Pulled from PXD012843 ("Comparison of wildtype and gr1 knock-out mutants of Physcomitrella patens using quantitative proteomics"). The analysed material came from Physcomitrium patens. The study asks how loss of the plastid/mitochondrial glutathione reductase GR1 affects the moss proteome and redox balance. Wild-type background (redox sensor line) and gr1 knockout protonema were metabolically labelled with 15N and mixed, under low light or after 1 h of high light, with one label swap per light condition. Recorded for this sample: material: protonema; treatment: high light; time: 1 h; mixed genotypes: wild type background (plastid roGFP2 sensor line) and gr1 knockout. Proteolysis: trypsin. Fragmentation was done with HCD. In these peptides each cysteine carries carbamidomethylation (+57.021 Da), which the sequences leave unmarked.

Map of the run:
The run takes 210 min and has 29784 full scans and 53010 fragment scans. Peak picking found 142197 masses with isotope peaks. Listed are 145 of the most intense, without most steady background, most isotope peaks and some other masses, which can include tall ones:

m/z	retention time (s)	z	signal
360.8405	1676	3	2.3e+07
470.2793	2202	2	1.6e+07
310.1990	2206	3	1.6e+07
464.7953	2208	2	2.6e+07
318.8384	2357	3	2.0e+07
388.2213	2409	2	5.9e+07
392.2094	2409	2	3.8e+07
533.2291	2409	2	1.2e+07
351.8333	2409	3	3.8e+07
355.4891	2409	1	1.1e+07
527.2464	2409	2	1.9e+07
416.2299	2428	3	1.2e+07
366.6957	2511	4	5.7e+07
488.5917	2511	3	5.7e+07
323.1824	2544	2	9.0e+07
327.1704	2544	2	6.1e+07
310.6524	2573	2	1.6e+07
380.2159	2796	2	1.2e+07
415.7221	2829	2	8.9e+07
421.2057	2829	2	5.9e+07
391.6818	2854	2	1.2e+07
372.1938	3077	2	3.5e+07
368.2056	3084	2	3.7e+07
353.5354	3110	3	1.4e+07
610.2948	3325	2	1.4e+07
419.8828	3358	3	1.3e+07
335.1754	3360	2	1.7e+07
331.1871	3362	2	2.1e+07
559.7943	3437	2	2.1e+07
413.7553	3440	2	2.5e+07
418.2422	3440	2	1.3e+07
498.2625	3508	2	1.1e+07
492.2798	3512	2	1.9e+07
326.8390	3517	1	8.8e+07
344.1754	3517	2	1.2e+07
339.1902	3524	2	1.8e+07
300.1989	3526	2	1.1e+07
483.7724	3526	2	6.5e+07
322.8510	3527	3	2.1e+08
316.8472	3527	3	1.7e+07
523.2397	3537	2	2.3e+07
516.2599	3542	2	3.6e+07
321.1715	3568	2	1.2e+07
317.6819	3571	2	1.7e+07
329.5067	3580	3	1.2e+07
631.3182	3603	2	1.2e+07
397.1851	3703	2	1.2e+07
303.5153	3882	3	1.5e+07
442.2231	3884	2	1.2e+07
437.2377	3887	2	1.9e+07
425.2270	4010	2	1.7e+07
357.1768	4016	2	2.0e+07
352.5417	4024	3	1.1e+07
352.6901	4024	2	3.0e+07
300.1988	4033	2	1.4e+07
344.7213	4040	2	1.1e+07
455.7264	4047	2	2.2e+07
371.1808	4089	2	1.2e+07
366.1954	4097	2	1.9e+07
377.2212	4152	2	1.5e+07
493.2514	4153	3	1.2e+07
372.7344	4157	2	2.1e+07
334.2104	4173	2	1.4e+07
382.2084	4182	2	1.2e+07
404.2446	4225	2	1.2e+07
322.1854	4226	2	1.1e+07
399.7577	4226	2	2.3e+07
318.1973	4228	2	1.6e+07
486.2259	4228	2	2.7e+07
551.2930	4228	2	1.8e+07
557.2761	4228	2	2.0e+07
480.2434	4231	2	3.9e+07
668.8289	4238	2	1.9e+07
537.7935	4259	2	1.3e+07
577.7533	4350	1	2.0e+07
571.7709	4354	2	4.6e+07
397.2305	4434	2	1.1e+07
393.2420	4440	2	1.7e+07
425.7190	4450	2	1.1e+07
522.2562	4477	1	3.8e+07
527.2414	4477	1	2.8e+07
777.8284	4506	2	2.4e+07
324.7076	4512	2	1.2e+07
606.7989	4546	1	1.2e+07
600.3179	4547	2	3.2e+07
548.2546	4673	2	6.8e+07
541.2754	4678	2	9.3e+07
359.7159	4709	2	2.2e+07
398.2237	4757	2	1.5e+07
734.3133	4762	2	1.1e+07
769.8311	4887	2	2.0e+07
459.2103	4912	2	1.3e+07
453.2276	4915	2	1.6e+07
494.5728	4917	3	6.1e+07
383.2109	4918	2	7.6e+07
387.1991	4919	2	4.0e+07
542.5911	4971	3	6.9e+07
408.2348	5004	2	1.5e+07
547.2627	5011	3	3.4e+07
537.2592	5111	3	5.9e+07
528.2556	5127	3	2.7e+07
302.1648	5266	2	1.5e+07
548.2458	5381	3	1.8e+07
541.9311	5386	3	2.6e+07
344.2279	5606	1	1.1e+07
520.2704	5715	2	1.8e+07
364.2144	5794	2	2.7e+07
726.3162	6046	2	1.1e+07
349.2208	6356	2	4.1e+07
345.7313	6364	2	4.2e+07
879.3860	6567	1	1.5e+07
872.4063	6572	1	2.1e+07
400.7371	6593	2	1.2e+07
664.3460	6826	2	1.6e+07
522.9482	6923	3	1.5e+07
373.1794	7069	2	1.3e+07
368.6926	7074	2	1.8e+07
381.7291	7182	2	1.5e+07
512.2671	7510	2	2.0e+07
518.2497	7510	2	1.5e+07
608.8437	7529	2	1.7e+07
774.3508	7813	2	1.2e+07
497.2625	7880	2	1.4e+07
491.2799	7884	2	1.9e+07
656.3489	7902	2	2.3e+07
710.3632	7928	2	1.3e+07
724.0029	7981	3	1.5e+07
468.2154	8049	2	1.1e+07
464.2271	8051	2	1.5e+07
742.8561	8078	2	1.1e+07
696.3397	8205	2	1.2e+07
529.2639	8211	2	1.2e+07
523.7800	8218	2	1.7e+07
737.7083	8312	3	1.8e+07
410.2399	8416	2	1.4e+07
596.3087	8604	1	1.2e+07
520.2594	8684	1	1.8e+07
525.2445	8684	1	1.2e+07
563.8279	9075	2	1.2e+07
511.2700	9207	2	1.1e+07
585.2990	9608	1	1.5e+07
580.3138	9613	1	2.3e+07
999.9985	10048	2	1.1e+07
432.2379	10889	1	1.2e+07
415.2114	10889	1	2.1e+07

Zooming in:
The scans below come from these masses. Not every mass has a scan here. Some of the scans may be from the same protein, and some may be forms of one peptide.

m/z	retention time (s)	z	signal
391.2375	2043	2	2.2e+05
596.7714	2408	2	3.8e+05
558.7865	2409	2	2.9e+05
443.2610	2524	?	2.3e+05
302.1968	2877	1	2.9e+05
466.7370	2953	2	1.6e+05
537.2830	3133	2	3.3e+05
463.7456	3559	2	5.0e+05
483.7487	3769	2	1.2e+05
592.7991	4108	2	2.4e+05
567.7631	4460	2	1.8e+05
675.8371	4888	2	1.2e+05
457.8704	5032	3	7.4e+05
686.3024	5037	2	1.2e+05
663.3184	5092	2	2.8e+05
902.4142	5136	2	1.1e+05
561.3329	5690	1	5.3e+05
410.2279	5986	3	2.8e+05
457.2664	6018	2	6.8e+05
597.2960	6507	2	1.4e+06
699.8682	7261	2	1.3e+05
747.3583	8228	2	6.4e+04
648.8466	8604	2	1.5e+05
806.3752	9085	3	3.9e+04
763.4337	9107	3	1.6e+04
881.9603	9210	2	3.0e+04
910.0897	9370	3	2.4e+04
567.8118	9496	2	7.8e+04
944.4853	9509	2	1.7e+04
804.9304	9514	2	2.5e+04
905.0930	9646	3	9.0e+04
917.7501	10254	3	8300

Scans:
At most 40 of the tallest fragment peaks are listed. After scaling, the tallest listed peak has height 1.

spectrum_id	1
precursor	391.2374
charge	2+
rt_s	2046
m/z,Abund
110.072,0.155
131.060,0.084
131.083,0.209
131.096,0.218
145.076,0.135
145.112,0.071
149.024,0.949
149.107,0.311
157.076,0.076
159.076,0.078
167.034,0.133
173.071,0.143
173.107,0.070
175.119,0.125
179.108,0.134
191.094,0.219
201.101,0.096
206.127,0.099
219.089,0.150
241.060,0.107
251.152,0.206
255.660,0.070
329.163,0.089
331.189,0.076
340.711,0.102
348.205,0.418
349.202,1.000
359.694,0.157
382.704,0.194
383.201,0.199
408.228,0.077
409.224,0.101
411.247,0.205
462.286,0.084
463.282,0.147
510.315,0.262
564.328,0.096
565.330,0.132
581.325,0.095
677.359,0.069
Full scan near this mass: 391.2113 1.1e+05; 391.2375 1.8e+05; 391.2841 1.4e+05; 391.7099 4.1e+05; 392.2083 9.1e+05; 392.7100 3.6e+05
Ranked matches:
1. TGIVHVR: 98%
Protein: Ribosomal protein (LOC112276879, A0A2K1IG67)
Explained peaks:
- y4, 510.315
- a2, 131.083
- y3, 411.247
- imm. H, 110.072
- y1, 175.119
- y6 2+, 340.711
- b2, 159.076
- y4 2+, 255.660

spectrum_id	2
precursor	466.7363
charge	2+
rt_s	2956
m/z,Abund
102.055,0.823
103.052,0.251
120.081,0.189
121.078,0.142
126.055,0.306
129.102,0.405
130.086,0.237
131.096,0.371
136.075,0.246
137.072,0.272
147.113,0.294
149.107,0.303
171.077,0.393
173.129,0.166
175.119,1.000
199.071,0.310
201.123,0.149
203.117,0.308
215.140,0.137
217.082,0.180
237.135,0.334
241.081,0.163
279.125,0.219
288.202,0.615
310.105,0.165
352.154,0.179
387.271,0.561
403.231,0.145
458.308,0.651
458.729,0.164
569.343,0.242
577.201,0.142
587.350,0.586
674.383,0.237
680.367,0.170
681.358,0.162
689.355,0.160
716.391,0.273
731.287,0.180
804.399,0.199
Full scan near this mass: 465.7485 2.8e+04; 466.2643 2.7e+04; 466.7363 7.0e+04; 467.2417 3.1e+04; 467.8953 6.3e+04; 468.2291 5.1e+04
Ranked matches:
1. ESEEAVIR: 99%
Protein: glutamate--tRNA ligase (LOC112278405, A0A2K1L7N5)
Explained peaks:
- y1, 175.119
- a1, 102.055
- y4, 458.308
- y2, 288.202
- y5, 587.350
- y3, 387.271
- b2-H2O, 199.071
- y6, 716.391
- y5-H2O, 569.343
- b2, 217.082

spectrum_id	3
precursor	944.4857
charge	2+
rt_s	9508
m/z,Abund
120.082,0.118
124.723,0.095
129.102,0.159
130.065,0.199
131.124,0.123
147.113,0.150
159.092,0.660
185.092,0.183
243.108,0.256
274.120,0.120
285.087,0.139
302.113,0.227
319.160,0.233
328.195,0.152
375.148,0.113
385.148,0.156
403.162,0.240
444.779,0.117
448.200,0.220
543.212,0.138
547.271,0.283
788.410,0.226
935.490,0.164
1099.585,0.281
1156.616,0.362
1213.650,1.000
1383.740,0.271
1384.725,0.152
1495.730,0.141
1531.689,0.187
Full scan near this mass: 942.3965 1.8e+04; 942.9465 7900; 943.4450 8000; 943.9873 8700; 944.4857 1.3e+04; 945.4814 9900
Ranked matches:
1. WDTTGLGGPTLQIVEGDK via the M+1 peak: 99%
Protein: CBM20 domain-containing protein (LOC112295256, A0A2K1J155)
Explained peaks:
- y12, 1213.650
- imm. W, 159.092
- y11, 1156.616
- y5, 547.271
- y10, 1099.585
- y14, 1383.740
- b3, 403.162
- y3, 319.160
- b2, 302.113
- y7, 788.410
- y4, 448.200
- y1-H2O, 129.102
- b3-H2O, 385.148
- y1, 147.113
- b5-H2O, 543.212
- a2, 274.120
- int DTTG, 375.148

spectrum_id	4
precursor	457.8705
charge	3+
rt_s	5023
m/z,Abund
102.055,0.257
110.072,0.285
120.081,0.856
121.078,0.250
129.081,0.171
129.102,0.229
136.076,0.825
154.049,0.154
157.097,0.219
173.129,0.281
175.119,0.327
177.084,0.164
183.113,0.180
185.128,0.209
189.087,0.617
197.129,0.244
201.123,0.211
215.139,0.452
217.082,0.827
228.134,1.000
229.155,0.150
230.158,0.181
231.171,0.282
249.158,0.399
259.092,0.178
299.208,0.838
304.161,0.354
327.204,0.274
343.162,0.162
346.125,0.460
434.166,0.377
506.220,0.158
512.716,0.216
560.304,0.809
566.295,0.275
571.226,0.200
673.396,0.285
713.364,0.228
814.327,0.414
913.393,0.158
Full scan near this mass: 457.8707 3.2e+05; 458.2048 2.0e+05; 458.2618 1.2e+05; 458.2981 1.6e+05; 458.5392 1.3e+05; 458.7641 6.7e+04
Ranked matches:
1. LSEEVGWHHYD: 99%
Protein: Ribosomal protein L13a (LOC112272739, A9T6N0)
Explained peaks:
- imm. Y, 136.076
- int SEE, 346.125
- y6, 814.327
- y3, 434.166
- imm. H, 110.072
- a2, 173.129
- imm. E, 102.055
- y8-H2O 2+, 512.716
- b2, 201.123
- y4, 571.226
- b2-H2O, 183.113
- y7, 913.393

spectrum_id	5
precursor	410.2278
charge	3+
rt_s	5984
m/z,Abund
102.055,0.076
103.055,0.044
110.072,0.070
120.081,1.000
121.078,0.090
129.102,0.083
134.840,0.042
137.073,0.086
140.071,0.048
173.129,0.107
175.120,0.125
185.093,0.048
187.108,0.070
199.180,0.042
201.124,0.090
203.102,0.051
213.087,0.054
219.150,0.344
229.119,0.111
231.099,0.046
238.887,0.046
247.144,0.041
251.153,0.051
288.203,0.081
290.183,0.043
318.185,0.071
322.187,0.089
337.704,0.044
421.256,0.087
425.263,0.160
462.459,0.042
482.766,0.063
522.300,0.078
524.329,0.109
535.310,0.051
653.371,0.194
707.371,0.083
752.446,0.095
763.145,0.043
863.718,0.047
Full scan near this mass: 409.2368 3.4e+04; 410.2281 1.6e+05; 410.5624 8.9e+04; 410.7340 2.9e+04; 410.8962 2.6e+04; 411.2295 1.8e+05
Ranked matches:
1. FVETVEVHIR: 99%
Protein: Ribosomal protein (LOC112276879, A0A2K1IG67)
Explained peaks:
- imm. F, 120.081
- a2, 219.150
- y5, 653.371
- y3, 425.263
- y1, 175.120
- int VE, 229.119
- y4, 524.329
- int TV-CO, 173.129
- y6, 752.446
- int TV, 201.124
- y2, 288.203
- imm. E, 102.055
- y5-H2O 2+, 318.185
- imm. H, 110.072
- y8-H2O 2+, 482.766
- int ET-H2O, 213.087
- int HI, 251.153
- int ET-CO, 203.102
- int ET, 231.099
- b2, 247.144

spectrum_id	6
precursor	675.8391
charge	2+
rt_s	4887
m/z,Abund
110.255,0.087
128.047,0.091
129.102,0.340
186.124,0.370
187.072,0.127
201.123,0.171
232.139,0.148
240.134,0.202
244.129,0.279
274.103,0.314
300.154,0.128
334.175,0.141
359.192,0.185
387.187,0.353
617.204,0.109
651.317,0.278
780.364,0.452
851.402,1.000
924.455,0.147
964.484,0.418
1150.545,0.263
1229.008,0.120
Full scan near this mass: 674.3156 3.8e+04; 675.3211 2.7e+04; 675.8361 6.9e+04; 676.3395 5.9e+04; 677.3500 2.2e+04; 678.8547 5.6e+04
Ranked matches:
1. LSGEIAEQYQGR: 99%
Protein: Peptidase S49 domain-containing protein (LOC112280451, A0A2K1KUG2)
Explained peaks:
- y7, 851.402
- y6, 780.364
- y8, 964.484
- b4, 387.187
- int SGE, 274.103
- y5, 651.317
- y10, 1150.545
- b3-H2O, 240.134
- a4, 359.192
- b2, 201.123
- y2, 232.139
- int GEI, 300.154
- int GE, 187.072

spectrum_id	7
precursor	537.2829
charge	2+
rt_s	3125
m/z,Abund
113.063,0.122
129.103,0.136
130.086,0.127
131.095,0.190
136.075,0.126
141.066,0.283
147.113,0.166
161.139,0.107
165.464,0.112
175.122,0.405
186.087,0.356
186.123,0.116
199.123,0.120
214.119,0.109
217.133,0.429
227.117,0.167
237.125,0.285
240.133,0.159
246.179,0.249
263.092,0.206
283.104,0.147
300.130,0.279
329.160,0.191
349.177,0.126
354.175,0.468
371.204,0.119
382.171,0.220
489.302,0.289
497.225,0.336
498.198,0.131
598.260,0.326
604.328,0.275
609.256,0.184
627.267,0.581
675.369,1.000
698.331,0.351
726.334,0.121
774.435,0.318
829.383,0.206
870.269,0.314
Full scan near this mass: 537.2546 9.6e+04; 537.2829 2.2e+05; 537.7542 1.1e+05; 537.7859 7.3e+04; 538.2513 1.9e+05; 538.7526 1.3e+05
Ranked matches:
1. GGANVADGSVVK: 99%
Protein: CBM20 domain-containing protein (LOC112295256, A0A2K1J155)
Explained peaks:
- y7, 675.369
- b3, 186.087
- y8, 774.435
- y5, 489.302
- b4, 300.130
- y6, 604.328
- y2, 246.179
- b5-NH3, 382.171
- y1, 147.113
- b4-NH3, 283.104
- y1-H2O, 129.103
- y1-NH3, 130.086

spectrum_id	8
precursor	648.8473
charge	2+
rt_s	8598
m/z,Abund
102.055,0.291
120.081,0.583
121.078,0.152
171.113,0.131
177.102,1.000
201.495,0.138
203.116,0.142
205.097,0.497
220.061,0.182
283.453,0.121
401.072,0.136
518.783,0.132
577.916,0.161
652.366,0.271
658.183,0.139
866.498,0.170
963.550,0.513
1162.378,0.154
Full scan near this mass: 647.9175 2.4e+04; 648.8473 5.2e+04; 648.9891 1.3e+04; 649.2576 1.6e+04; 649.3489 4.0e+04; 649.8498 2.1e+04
Ranked matches:
1. GFEPTLGAYLTK: 90%
Protein: Plastidal glycolate/glycerate translocator 1, chloroplastic (LOC112288579, A0A2K1L8E5)
Explained peaks:
- a2, 177.102
- imm. F, 120.081
- y9, 963.550
- b2, 205.097
- imm. E, 102.055
- y6, 652.366
- y8, 866.498
- int LG, 171.113

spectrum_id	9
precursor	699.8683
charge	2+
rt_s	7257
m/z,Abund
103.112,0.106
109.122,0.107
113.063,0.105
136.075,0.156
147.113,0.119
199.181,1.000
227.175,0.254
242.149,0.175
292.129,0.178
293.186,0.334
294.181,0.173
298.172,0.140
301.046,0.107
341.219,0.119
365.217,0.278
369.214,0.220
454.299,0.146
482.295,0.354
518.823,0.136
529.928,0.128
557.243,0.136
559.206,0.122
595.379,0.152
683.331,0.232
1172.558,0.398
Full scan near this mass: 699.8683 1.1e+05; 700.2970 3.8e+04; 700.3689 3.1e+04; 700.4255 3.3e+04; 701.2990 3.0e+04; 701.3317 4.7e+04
Ranked matches:
1. LINSTDQYVAFK: 90%
Protein: MSP domain-containing protein (LOC112276005, A9RI85)
Explained peaks:
- a2, 199.181
- y10, 1172.558
- y3, 365.217
- b2, 227.175
- int QY, 292.129
- y2, 294.181
- imm. Y, 136.075
- y1, 147.113
- b3, 341.219

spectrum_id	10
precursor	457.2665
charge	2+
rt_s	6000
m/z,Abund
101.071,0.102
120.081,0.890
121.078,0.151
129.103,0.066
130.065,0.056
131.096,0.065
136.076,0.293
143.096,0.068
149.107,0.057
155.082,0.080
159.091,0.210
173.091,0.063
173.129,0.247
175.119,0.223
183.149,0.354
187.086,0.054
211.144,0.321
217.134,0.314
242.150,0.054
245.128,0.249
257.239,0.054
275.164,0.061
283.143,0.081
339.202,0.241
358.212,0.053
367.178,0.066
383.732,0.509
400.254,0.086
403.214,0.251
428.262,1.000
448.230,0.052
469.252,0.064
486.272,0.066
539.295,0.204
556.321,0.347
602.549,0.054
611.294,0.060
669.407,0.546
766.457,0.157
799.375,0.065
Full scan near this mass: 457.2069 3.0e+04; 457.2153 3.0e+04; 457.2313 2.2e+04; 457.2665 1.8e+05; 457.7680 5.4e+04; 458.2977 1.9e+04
Ranked matches:
1. FPLQPVGR: 99%
Protein: Catalase (LOC112275088, A9U1M6)
Explained peaks:
- y4, 428.262
- imm. F, 120.081
- y6, 669.407
- y7 2+, 383.732
- int PL-CO, 183.149
- y5, 556.321
- int PL, 211.144
- a2, 217.134
- b2, 245.128
- int PLQ, 339.202
- y1, 175.119
- y5-NH3, 539.295
- y7, 766.457
- imm. Q, 101.071
- b4, 486.272
- int LQ, 242.150
- b3, 358.212

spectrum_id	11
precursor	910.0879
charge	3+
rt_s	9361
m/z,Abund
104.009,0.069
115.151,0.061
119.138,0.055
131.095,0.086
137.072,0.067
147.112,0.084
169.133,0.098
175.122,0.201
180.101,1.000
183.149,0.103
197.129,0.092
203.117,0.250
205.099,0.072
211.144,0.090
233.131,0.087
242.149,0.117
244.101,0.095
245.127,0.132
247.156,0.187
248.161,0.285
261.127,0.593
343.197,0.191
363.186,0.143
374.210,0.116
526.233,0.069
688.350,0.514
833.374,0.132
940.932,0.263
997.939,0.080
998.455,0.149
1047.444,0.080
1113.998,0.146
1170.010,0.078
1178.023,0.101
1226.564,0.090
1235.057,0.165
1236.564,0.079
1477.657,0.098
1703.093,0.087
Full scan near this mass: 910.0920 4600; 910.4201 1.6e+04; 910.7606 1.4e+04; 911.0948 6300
Ranked matches:
1. LM[Oxidation]IQTMNPADENKFEFDPLDDTK: 90%
Protein: Catalase (LOC112275088, A9U1M6)
Explained peaks:
- b2, 261.127
- y6, 688.350
- y2, 248.161
- y16 2+, 940.932
- int IQT, 343.197
- y19 2+, 1113.998
- y3, 363.186
- b3, 374.210
- y20 2+, 1178.023
- b2-CH4SO, 197.129
- y10, 1226.564
- a2, 233.131
- y1, 147.112
- y17 2+, 997.939

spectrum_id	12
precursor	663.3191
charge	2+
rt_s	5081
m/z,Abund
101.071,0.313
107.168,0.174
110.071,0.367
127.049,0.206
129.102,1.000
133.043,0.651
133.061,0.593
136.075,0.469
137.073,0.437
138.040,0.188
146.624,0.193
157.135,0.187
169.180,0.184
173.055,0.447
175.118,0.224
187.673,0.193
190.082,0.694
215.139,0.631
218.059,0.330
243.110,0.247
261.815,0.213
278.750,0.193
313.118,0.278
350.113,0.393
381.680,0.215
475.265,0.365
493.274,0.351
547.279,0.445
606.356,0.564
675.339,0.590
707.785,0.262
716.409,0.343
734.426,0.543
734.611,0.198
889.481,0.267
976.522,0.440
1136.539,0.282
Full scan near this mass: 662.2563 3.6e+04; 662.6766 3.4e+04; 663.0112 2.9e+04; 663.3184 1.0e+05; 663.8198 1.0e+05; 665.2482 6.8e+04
Ranked matches: no confident match

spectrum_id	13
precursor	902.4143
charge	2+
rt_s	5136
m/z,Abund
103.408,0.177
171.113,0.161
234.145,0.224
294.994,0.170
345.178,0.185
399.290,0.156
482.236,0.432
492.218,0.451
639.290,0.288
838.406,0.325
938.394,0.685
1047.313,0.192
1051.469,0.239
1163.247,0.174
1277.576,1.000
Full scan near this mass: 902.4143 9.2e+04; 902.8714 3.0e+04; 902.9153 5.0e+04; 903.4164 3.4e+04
Ranked matches:
1. GLGAGGNPEIGCSAAEESK: 90%
Protein: Uncharacterized protein (LOC112285159, A0A2K1KBD9)
Explained peaks:
- y12, 1277.576
- y9, 938.394
- y12 2+, 639.290
- y10, 1051.469
- y2, 234.145
- y3-H2O, 345.178
- b2, 171.113

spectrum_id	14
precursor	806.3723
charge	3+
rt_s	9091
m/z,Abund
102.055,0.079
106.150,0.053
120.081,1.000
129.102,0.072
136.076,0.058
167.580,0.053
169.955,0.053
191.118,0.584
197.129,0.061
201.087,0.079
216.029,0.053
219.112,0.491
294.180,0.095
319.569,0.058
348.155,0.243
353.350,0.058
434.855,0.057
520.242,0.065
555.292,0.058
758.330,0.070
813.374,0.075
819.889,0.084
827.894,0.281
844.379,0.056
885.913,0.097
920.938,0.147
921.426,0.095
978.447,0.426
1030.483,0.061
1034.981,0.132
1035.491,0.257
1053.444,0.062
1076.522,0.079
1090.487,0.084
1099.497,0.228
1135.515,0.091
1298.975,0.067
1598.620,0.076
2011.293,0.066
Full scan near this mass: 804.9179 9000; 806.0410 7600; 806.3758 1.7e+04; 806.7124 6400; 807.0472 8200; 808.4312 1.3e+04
Ranked matches:
1. FAELDADQRPFSPEEENFFK via the M+1 peak: 99%
Protein: Peptidase S49 domain-containing protein (LOC112280451, A0A2K1KUG2)
Explained peaks:
- imm. F, 120.081
- a2, 191.118
- b2, 219.112
- y16 2+, 978.447
- y13 2+, 827.894
- y17 2+ iso1, 1035.491
- b3, 348.155
- y18 2+, 1099.497
- y15 2+, 920.938
- y17 2+, 1034.981
- y2, 294.180
- b19 2+, 1135.515
- y18-H2O 2+, 1090.487
- imm. E, 102.055
- int AE, 201.087
- y6, 813.374
- y1-H2O, 129.102
- y8 2+, 520.242
- b18-NH3 2+, 1053.444
- y4, 555.292

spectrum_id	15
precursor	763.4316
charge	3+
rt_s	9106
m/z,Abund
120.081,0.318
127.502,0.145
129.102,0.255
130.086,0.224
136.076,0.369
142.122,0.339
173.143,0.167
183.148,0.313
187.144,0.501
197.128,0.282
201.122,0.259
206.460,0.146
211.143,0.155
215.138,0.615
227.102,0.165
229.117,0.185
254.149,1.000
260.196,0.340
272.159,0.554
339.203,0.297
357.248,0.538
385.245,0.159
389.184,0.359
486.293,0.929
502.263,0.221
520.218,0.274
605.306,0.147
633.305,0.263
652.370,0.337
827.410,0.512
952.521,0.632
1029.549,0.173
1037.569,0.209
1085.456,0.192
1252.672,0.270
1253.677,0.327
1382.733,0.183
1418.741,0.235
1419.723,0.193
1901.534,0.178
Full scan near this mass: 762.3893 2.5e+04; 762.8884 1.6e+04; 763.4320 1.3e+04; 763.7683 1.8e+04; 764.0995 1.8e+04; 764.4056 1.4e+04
Ranked matches:
1. ITGLPLQALEPTKVPEDPEIK: 90%
Protein: a variant or close relative of ERBB-3 BINDING PROTEIN 1 (LOC112285021, A9TMB0)
Explained peaks:
- b3-H2O, 254.149
- y4, 486.293
- y17 2+, 952.521
- b2, 215.138
- b3, 272.159
- a4, 357.248
- y7, 827.410
- a2, 187.144
- y2, 260.196
- y11 iso1, 1253.677
- int LP-CO, 183.148
- int PLQ, 339.203
- b2-H2O, 197.128
- y11, 1252.672
- y1-H2O, 129.102
- y1-NH3, 130.086
- y19 2+, 1037.569
- int EP, 227.102
- b4, 385.245
- int LP, 211.143

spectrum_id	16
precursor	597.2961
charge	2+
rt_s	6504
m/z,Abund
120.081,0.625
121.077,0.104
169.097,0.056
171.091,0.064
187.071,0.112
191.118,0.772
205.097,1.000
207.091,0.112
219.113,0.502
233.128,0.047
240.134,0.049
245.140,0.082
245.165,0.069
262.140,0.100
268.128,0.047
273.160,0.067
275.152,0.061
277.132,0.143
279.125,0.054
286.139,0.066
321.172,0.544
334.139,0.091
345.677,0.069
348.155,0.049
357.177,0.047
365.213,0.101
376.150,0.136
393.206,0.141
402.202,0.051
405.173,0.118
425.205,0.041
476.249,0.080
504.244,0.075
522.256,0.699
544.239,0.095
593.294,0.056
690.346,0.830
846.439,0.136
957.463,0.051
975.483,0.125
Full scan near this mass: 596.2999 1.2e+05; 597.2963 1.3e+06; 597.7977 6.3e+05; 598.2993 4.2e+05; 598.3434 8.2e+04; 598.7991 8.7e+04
Ranked matches:
1. AFEGVPAPYDK: 99%
Protein: Ribosomal protein L13a (LOC112272739, A9T6N0)
Explained peaks:
- y6, 690.346
- a2, 191.118
- y4, 522.256
- imm. F, 120.081
- b2, 219.113
- y8, 846.439
- int PYD, 376.150
- y9, 975.483
- b4, 405.173
- int EG, 187.071
- y2, 262.140
- int PAPYD, 544.239
- int FEG, 334.139
- a5, 476.249
- b5, 504.244
- y6 2+, 345.677
- int EGV, 286.139
- int PA, 169.097
- y5, 593.294
- y9-H2O, 957.463
- b3, 348.155
- int EGV-H2O, 268.128
- y3, 425.205

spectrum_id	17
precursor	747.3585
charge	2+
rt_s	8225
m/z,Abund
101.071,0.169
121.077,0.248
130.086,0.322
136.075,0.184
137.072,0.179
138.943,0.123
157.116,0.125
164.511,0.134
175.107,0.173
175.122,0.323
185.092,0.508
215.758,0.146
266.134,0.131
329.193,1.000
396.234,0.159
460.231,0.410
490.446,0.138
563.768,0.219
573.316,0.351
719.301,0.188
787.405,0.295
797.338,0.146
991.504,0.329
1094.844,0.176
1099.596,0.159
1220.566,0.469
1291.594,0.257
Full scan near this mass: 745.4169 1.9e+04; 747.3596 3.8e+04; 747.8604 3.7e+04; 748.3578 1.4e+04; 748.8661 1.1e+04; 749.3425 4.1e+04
Ranked matches:
1. TTAGGDGFDVIMPGR: 99%
Protein: CBM20 domain-containing protein (LOC112295256, A0A2K1J155)
Explained peaks:
- y3, 329.193
- b2-H2O, 185.092
- y12, 1220.566
- y4, 460.231
- y5, 573.316
- y9, 991.504
- y1, 175.122
- y7, 787.405
- y13, 1291.594
- a2, 175.107

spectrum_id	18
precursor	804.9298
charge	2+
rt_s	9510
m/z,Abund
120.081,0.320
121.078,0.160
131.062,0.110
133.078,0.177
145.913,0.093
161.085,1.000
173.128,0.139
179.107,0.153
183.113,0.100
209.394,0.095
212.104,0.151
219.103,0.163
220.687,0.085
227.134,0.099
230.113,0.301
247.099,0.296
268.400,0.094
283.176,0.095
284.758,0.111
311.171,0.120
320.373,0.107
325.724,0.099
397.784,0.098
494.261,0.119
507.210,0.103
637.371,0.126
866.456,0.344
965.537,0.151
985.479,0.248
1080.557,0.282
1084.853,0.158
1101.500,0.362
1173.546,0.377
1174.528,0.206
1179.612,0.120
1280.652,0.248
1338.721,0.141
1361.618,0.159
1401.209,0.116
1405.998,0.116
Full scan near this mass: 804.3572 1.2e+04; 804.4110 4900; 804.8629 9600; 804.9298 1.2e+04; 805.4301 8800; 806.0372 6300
Ranked matches:
1. AGTVTVDVTSAIAEFK: 90%
Protein: a variant or close relative of Ribosomal protein (LOC112276879, A0A2K1IG67)
Explained peaks:
- y8, 866.456
- imm. F, 120.081
- b3, 230.113
- y10, 1080.557
- y12, 1280.652
- b3-H2O, 212.104
- y9, 965.537
- y11, 1179.612
- b4-H2O, 311.171
- y4, 494.261

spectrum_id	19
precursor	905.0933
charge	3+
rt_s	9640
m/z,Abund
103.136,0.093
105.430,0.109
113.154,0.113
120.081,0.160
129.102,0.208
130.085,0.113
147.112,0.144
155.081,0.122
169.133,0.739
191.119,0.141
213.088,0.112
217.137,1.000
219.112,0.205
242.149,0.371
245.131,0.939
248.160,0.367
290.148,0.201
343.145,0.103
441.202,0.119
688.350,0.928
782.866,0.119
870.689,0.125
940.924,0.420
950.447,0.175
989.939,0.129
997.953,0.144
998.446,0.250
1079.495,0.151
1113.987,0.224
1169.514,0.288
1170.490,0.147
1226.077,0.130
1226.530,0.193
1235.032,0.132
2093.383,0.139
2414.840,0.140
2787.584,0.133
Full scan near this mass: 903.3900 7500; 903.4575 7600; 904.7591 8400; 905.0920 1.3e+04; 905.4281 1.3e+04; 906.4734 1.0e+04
Ranked matches:
1. LMIQTMNPADENKFEFDPLDDTK via the M+1 peak: 90%
Protein: Catalase (LOC112275088, A9U1M6)
Explained peaks:
- a2, 217.137
- b2, 245.131
- y6, 688.350
- y16 2+, 940.924
- int IQ, 242.149
- y2, 248.160
- y20-NH3 2+, 1169.514
- y17 2+ iso1, 998.446
- y19 2+, 1113.987
- y1-H2O, 129.102
- y8, 950.447
- imm. F, 120.081
- y9, 1079.495
- y1, 147.112
- y17 2+, 997.953
- y1-NH3, 130.085
- int DP, 213.088
- int MNP, 343.145

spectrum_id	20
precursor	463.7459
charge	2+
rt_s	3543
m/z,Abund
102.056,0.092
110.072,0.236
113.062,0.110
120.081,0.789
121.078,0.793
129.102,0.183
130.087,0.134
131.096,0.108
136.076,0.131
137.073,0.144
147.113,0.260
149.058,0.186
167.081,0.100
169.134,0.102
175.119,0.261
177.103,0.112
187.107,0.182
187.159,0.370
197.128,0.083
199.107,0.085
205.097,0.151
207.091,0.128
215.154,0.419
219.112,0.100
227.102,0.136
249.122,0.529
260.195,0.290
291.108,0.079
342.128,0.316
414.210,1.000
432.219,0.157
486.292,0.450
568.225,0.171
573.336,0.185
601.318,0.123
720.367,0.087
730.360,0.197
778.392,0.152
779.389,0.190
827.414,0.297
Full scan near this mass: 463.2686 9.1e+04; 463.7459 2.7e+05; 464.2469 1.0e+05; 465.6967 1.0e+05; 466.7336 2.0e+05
Relative to scan 15, the neutral mass is about 1361.80 Da lighter. Shared peaks include that scan's y2, y4 and y7.
Ranked matches:
1. VPEDPEIK: 99%
Protein: ERBB-3 BINDING PROTEIN 1 (LOC112285021, A9TMB0)
Explained peaks:
- y7 2+, 414.210
- y4, 486.292
- int PED, 342.128
- y7, 827.414
- y2, 260.195
- y1, 147.113
- y6, 730.360
- y1-H2O, 129.102
- int PEDPE, 568.225
- y1-NH3, 130.087
- y5, 601.318
- a2, 169.134
- imm. E, 102.056
- b2, 197.128

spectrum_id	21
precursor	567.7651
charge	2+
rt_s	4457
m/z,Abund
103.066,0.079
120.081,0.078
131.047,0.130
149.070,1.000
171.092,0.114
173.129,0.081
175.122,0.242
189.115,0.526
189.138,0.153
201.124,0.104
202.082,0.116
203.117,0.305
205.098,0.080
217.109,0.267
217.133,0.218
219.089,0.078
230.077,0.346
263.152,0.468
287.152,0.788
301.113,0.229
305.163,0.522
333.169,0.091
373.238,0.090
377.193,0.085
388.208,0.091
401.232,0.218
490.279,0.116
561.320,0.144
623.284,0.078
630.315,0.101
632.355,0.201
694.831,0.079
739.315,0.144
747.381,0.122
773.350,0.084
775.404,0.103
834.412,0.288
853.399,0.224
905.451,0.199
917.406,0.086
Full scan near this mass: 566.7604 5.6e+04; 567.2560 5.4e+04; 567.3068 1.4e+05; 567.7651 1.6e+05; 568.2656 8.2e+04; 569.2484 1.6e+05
Ranked matches:
1. NDASDAAIAMR: 99%
Protein: CBM20 domain-containing protein (LOC112295256, A0A2K1J155)
Explained peaks:
- b2, 230.077
- y8, 834.412
- y1, 175.122
- b3, 301.113
- y6, 632.355
- y9, 905.451
- y5, 561.320
- y7, 747.381
- a2, 202.082
- y4, 490.279
- y3, 377.193

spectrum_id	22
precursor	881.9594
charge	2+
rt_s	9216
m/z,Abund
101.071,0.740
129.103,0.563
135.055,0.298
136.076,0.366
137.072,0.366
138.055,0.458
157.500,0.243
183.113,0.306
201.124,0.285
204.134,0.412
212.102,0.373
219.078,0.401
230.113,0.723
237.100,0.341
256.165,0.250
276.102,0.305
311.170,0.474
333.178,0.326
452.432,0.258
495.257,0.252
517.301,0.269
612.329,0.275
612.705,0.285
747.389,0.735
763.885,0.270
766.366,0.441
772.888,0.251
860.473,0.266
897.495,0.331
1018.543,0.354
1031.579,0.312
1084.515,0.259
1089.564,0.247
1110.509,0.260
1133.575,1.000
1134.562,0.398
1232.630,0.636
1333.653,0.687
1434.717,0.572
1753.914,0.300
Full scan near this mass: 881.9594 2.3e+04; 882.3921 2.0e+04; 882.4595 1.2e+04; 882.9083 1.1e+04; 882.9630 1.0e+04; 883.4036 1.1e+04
Ranked matches:
1. VTQTTVDSAITEALEGK: 99%
Protein: Peptidase S49 domain-containing protein (LOC112280451, A0A2K1KUG2)
Explained peaks:
- y11, 1133.575
- imm. Q, 101.071
- y7, 747.389
- y12, 1232.630
- y1-H2O, 129.103
- b3-H2O, 311.170
- y2, 204.134
- y10, 1018.543
- y3, 333.178
- b2-H2O, 183.113
- b2, 201.124
- y5, 517.301
- y8, 860.473
- y15-H2O 2+, 772.888

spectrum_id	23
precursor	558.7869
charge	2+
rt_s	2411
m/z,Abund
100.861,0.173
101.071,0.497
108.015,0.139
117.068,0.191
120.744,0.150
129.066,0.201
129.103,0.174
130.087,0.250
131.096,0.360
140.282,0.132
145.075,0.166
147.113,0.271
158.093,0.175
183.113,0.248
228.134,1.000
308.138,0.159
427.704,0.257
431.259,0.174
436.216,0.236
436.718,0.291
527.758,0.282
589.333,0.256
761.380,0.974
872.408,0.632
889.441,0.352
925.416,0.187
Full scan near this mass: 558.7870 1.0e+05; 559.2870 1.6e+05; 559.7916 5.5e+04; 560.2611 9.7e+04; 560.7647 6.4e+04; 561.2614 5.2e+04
Ranked matches:
1. GAVQGDGTGNLK: 99%
Protein: glutamate--tRNA ligase (LOC112278405, A0A2K1L7N5)
Explained peaks:
- b3, 228.134
- y8, 761.380
- y9-NH3, 872.408
- a2, 101.071
- y9, 889.441
- y1, 147.113
- y6, 589.333
- y1-NH3, 130.087
- y9-H2O 2+, 436.216
- b2, 129.066
- y4, 431.259
- y1-H2O, 129.103

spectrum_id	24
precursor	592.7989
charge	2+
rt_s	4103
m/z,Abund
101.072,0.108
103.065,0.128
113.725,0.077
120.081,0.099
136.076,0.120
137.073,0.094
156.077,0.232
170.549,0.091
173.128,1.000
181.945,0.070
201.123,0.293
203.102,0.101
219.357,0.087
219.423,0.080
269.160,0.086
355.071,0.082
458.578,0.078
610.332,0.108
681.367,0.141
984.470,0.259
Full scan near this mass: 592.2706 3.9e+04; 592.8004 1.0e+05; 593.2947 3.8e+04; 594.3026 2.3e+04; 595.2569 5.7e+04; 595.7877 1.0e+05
Ranked matches:
1. TVDSTAGQGVLH: 90%
Protein: Plastidal glycolate/glycerate translocator 1, chloroplastic (LOC112288579, A0A2K1L8E5)
Explained peaks:
- a2, 173.128
- b2, 201.123
- y10, 984.470
- y1, 156.077
- y7, 681.367
- imm. Q, 101.072
- y6, 610.332
- y2, 269.160

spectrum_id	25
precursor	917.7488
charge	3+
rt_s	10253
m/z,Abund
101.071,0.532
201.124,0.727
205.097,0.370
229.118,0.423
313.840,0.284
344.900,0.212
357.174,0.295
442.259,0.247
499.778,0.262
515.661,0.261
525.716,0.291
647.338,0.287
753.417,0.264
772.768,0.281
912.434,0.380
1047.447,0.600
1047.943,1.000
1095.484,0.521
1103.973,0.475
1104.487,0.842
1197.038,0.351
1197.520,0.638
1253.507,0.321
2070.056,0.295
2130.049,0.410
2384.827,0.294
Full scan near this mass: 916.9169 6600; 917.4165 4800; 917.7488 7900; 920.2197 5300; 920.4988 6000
Ranked matches:
1. DLQWLGLEWDEGPDKEGECGPYR via the M+2 peak: 60%
2. none of these: 40%
Protein: glutamate--tRNA ligase (LOC112278405, A0A2K1L7N5), if the peptide is right
Explained peaks:
- y18 2+ iso1, 1047.943
- a2, 201.124
- b21-H2O 2+, 1197.520
- y18 2+, 1047.447
- imm. Q, 101.071
- y9, 1095.484
- y19 2+, 1103.973
- b2, 229.118
- y20 2+, 1197.038
- b3, 357.174

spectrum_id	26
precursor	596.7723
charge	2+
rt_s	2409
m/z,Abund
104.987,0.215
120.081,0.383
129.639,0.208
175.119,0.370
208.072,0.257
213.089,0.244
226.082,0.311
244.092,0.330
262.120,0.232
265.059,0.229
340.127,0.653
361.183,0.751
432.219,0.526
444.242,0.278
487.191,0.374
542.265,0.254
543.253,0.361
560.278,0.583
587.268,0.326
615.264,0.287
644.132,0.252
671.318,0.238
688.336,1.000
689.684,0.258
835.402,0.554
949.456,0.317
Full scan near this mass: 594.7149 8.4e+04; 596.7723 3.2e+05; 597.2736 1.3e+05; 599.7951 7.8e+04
Ranked matches:
1. ENNFQQAGER: 99%
Protein: Catalase (LOC112275088, A9U1M6)
Explained peaks:
- y6, 688.336
- y3, 361.183
- b3-H2O, 340.127
- y5, 560.278
- y7, 835.402
- y4, 432.219
- imm. F, 120.081
- b4-H2O, 487.191
- y1, 175.119
- y5-NH3, 543.253
- b2, 244.092
- y8, 949.456
- b2-H2O, 226.082
- y5-H2O, 542.265
- int NF, 262.120

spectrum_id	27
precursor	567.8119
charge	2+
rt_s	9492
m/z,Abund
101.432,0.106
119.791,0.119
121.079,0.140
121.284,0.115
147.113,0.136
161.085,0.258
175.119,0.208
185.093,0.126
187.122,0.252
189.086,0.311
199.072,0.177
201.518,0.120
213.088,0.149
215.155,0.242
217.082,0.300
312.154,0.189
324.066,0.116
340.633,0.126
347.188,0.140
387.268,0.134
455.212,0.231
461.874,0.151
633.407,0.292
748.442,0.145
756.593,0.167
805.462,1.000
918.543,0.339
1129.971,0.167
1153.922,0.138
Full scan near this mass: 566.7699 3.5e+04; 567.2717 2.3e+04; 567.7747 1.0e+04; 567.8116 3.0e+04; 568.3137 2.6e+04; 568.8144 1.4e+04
Ranked matches:
1. DTLGDFVVLR: 99%
Protein: glutamate--tRNA ligase (LOC112278405, A0A2K1L7N5)
Explained peaks:
- y7, 805.462
- y8, 918.543
- a2, 189.086
- b2, 217.082
- y5, 633.407
- y1, 175.119
- b3-H2O, 312.154
- b2-H2O, 199.072
- y6, 748.442
- y3, 387.268

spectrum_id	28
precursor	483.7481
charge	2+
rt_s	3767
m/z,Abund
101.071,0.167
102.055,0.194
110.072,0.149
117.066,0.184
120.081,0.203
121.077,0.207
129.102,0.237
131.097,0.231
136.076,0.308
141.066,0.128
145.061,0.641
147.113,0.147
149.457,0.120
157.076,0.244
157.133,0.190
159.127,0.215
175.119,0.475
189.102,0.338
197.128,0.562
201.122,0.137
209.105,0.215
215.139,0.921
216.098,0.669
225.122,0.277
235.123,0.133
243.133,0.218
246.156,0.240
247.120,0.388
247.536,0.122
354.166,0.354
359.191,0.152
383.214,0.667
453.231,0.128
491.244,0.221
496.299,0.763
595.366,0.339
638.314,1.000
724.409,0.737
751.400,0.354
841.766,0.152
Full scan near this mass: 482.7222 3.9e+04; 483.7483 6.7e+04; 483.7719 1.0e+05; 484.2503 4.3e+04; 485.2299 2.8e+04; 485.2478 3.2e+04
Ranked matches:
1. SGAIFDQTK: 90%
Protein: glutamate--tRNA ligase (LOC112278405, A0A2K1L7N5)
Explained peaks:
- y5, 638.314
- b3, 216.098
- b2, 145.061
- y6, 751.400
- y1-H2O, 129.102
- y4, 491.244
- imm. F, 120.081
- a2, 117.066
- imm. Q, 101.071
- y3-NH3, 359.191
- y1, 147.113
Apparently also in the isolation window: ELEVIHAR, charge 2, m/z 483.77; its peaks: y1 175.119, b2 243.133, y2 246.156, y3 383.214, y4 496.299, y5 595.366, y6 724.409

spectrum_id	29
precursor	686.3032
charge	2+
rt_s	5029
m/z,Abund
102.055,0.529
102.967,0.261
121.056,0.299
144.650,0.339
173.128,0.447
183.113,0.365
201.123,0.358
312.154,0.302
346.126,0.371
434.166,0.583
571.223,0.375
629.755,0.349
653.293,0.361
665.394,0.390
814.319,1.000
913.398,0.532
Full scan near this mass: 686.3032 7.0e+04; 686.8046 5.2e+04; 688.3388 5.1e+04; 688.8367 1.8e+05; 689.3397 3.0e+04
The same neutral mass as scan 4, in a different charge state and at about the same time. Recurring here: that scan's b2, y3, y4, y6 and y7.
Ranked matches:
1. LSEEVGWHHYD: 99%
Protein: Ribosomal protein L13a (LOC112272739, A9T6N0)
Explained peaks:
- y6, 814.319
- y3, 434.166
- y7, 913.398
- imm. E, 102.055
- a2, 173.128
- y4, 571.223
- int SEE, 346.126
- b2-H2O, 183.113
- b2, 201.123
- y10 2+, 629.755
- b3-H2O, 312.154

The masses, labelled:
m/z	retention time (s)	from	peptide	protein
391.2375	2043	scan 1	TGIVHVR	Ribosomal protein (A0A2K1IG67)
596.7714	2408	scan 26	ENNFQQAGER	Catalase (A9U1M6)
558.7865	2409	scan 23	GAVQGDGTGNLK	glutamate--tRNA ligase (A0A2K1L7N5)
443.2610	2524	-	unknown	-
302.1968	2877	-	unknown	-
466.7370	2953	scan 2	ESEEAVIR	glutamate--tRNA ligase (A0A2K1L7N5)
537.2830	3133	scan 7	GGANVADGSVVK	CBM20 domain-containing protein (A0A2K1J155)
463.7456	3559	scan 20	VPEDPEIK	ERBB-3 BINDING PROTEIN 1 (A9TMB0)
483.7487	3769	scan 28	SGAIFDQTK	glutamate--tRNA ligase (A0A2K1L7N5)
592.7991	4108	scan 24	TVDSTAGQGVLH	Plastidal glycolate/glycerate translocator 1, chloroplastic (A0A2K1L8E5)
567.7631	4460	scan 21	NDASDAAIAMR	CBM20 domain-containing protein (A0A2K1J155)
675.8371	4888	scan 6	LSGEIAEQYQGR	Peptidase S49 domain-containing protein (A0A2K1KUG2)
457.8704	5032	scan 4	LSEEVGWHHYD	Ribosomal protein L13a (A9T6N0)
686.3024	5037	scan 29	LSEEVGWHHYD	Ribosomal protein L13a (A9T6N0)
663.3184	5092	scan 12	unknown	-
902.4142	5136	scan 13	GLGAGGNPEIGCSAAEESK	Uncharacterized protein (A0A2K1KBD9)
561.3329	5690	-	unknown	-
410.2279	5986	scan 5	FVETVEVHIR	Ribosomal protein (A0A2K1IG67)
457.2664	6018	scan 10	FPLQPVGR	Catalase (A9U1M6)
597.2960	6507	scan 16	AFEGVPAPYDK	Ribosomal protein L13a (A9T6N0)
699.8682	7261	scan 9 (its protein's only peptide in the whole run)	LINSTDQYVAFK	MSP domain-containing protein (A9RI85) (rests on one peptide)
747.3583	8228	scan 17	TTAGGDGFDVIMPGR	CBM20 domain-containing protein (A0A2K1J155)
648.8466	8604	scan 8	GFEPTLGAYLTK	Plastidal glycolate/glycerate translocator 1, chloroplastic (A0A2K1L8E5)
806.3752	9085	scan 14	FAELDADQRPFSPEEENFFK via the M+1 peak	Peptidase S49 domain-containing protein (A0A2K1KUG2)
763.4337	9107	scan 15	ITGLPLQALEPTKVPEDPEIK	a variant or close relative of ERBB-3 BINDING PROTEIN 1 (A9TMB0)
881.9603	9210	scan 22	VTQTTVDSAITEALEGK	Peptidase S49 domain-containing protein (A0A2K1KUG2)
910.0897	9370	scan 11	LM[Oxidation]IQTMNPADENKFEFDPLDDTK	Catalase (A9U1M6)
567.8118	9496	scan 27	DTLGDFVVLR	glutamate--tRNA ligase (A0A2K1L7N5)
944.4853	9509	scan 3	WDTTGLGGPTLQIVEGDK via the M+1 peak	CBM20 domain-containing protein (A0A2K1J155)
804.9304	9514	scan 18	AGTVTVDVTSAIAEFK	a variant or close relative of Ribosomal protein (A0A2K1IG67)
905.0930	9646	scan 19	LMIQTMNPADENKFEFDPLDDTK via the M+1 peak	Catalase (A9U1M6)
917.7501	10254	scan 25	DLQWLGLEWDEGPDKEGECGPYR via the M+2 peak (uncertain)	glutamate--tRNA ligase (A0A2K1L7N5), if the peptide is right

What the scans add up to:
- Scans 1, 5 and 18: 3 peptides of Ribosomal protein (LOC112276879, A0A2K1IG67) or of its close relatives.
- Scans 2, 23, 27 and 28: 4 peptides of glutamate--tRNA ligase (LOC112278405, A0A2K1L7N5). These scans cover residues 100-111, 164-171, 290-299 and 420-428 of its 634 residues. Scan 25 may belong here too.
- Scans 3, 7, 17 and 21: 4 peptides of CBM20 domain-containing protein (LOC112295256, A0A2K1J155). These scans cover residues 218-235, 487-497, 663-677 and 1078-1089 of its 1148 residues.
- Scans 4, 16 and 29: 2 peptides of Ribosomal protein L13a (LOC112272739, A9T6N0). These scans cover residues 109-119 and 146-156 of its 208 residues.
- Scans 6, 14 and 22: 3 peptides of Peptidase S49 domain-containing protein (LOC112280451, A0A2K1KUG2). These scans cover residues 108-124, 191-202 and 571-590 of its 763 residues.
- Scans 8 and 24: 2 peptides of Plastidal glycolate/glycerate translocator 1, chloroplastic (LOC112288579, A0A2K1L8E5). These scans cover residues 114-125 and 352-363 of its 548 residues.
- Scans 10, 11, 19 and 26: 3 peptides of Catalase (LOC112275088, A9U1M6). These scans cover residues 269-291, 298-305 and 425-434 of its 492 residues.
- Scans 15 and 20: 2 peptides of ERBB-3 BINDING PROTEIN 1 (LOC112285021, A9TMB0) or of its close relatives.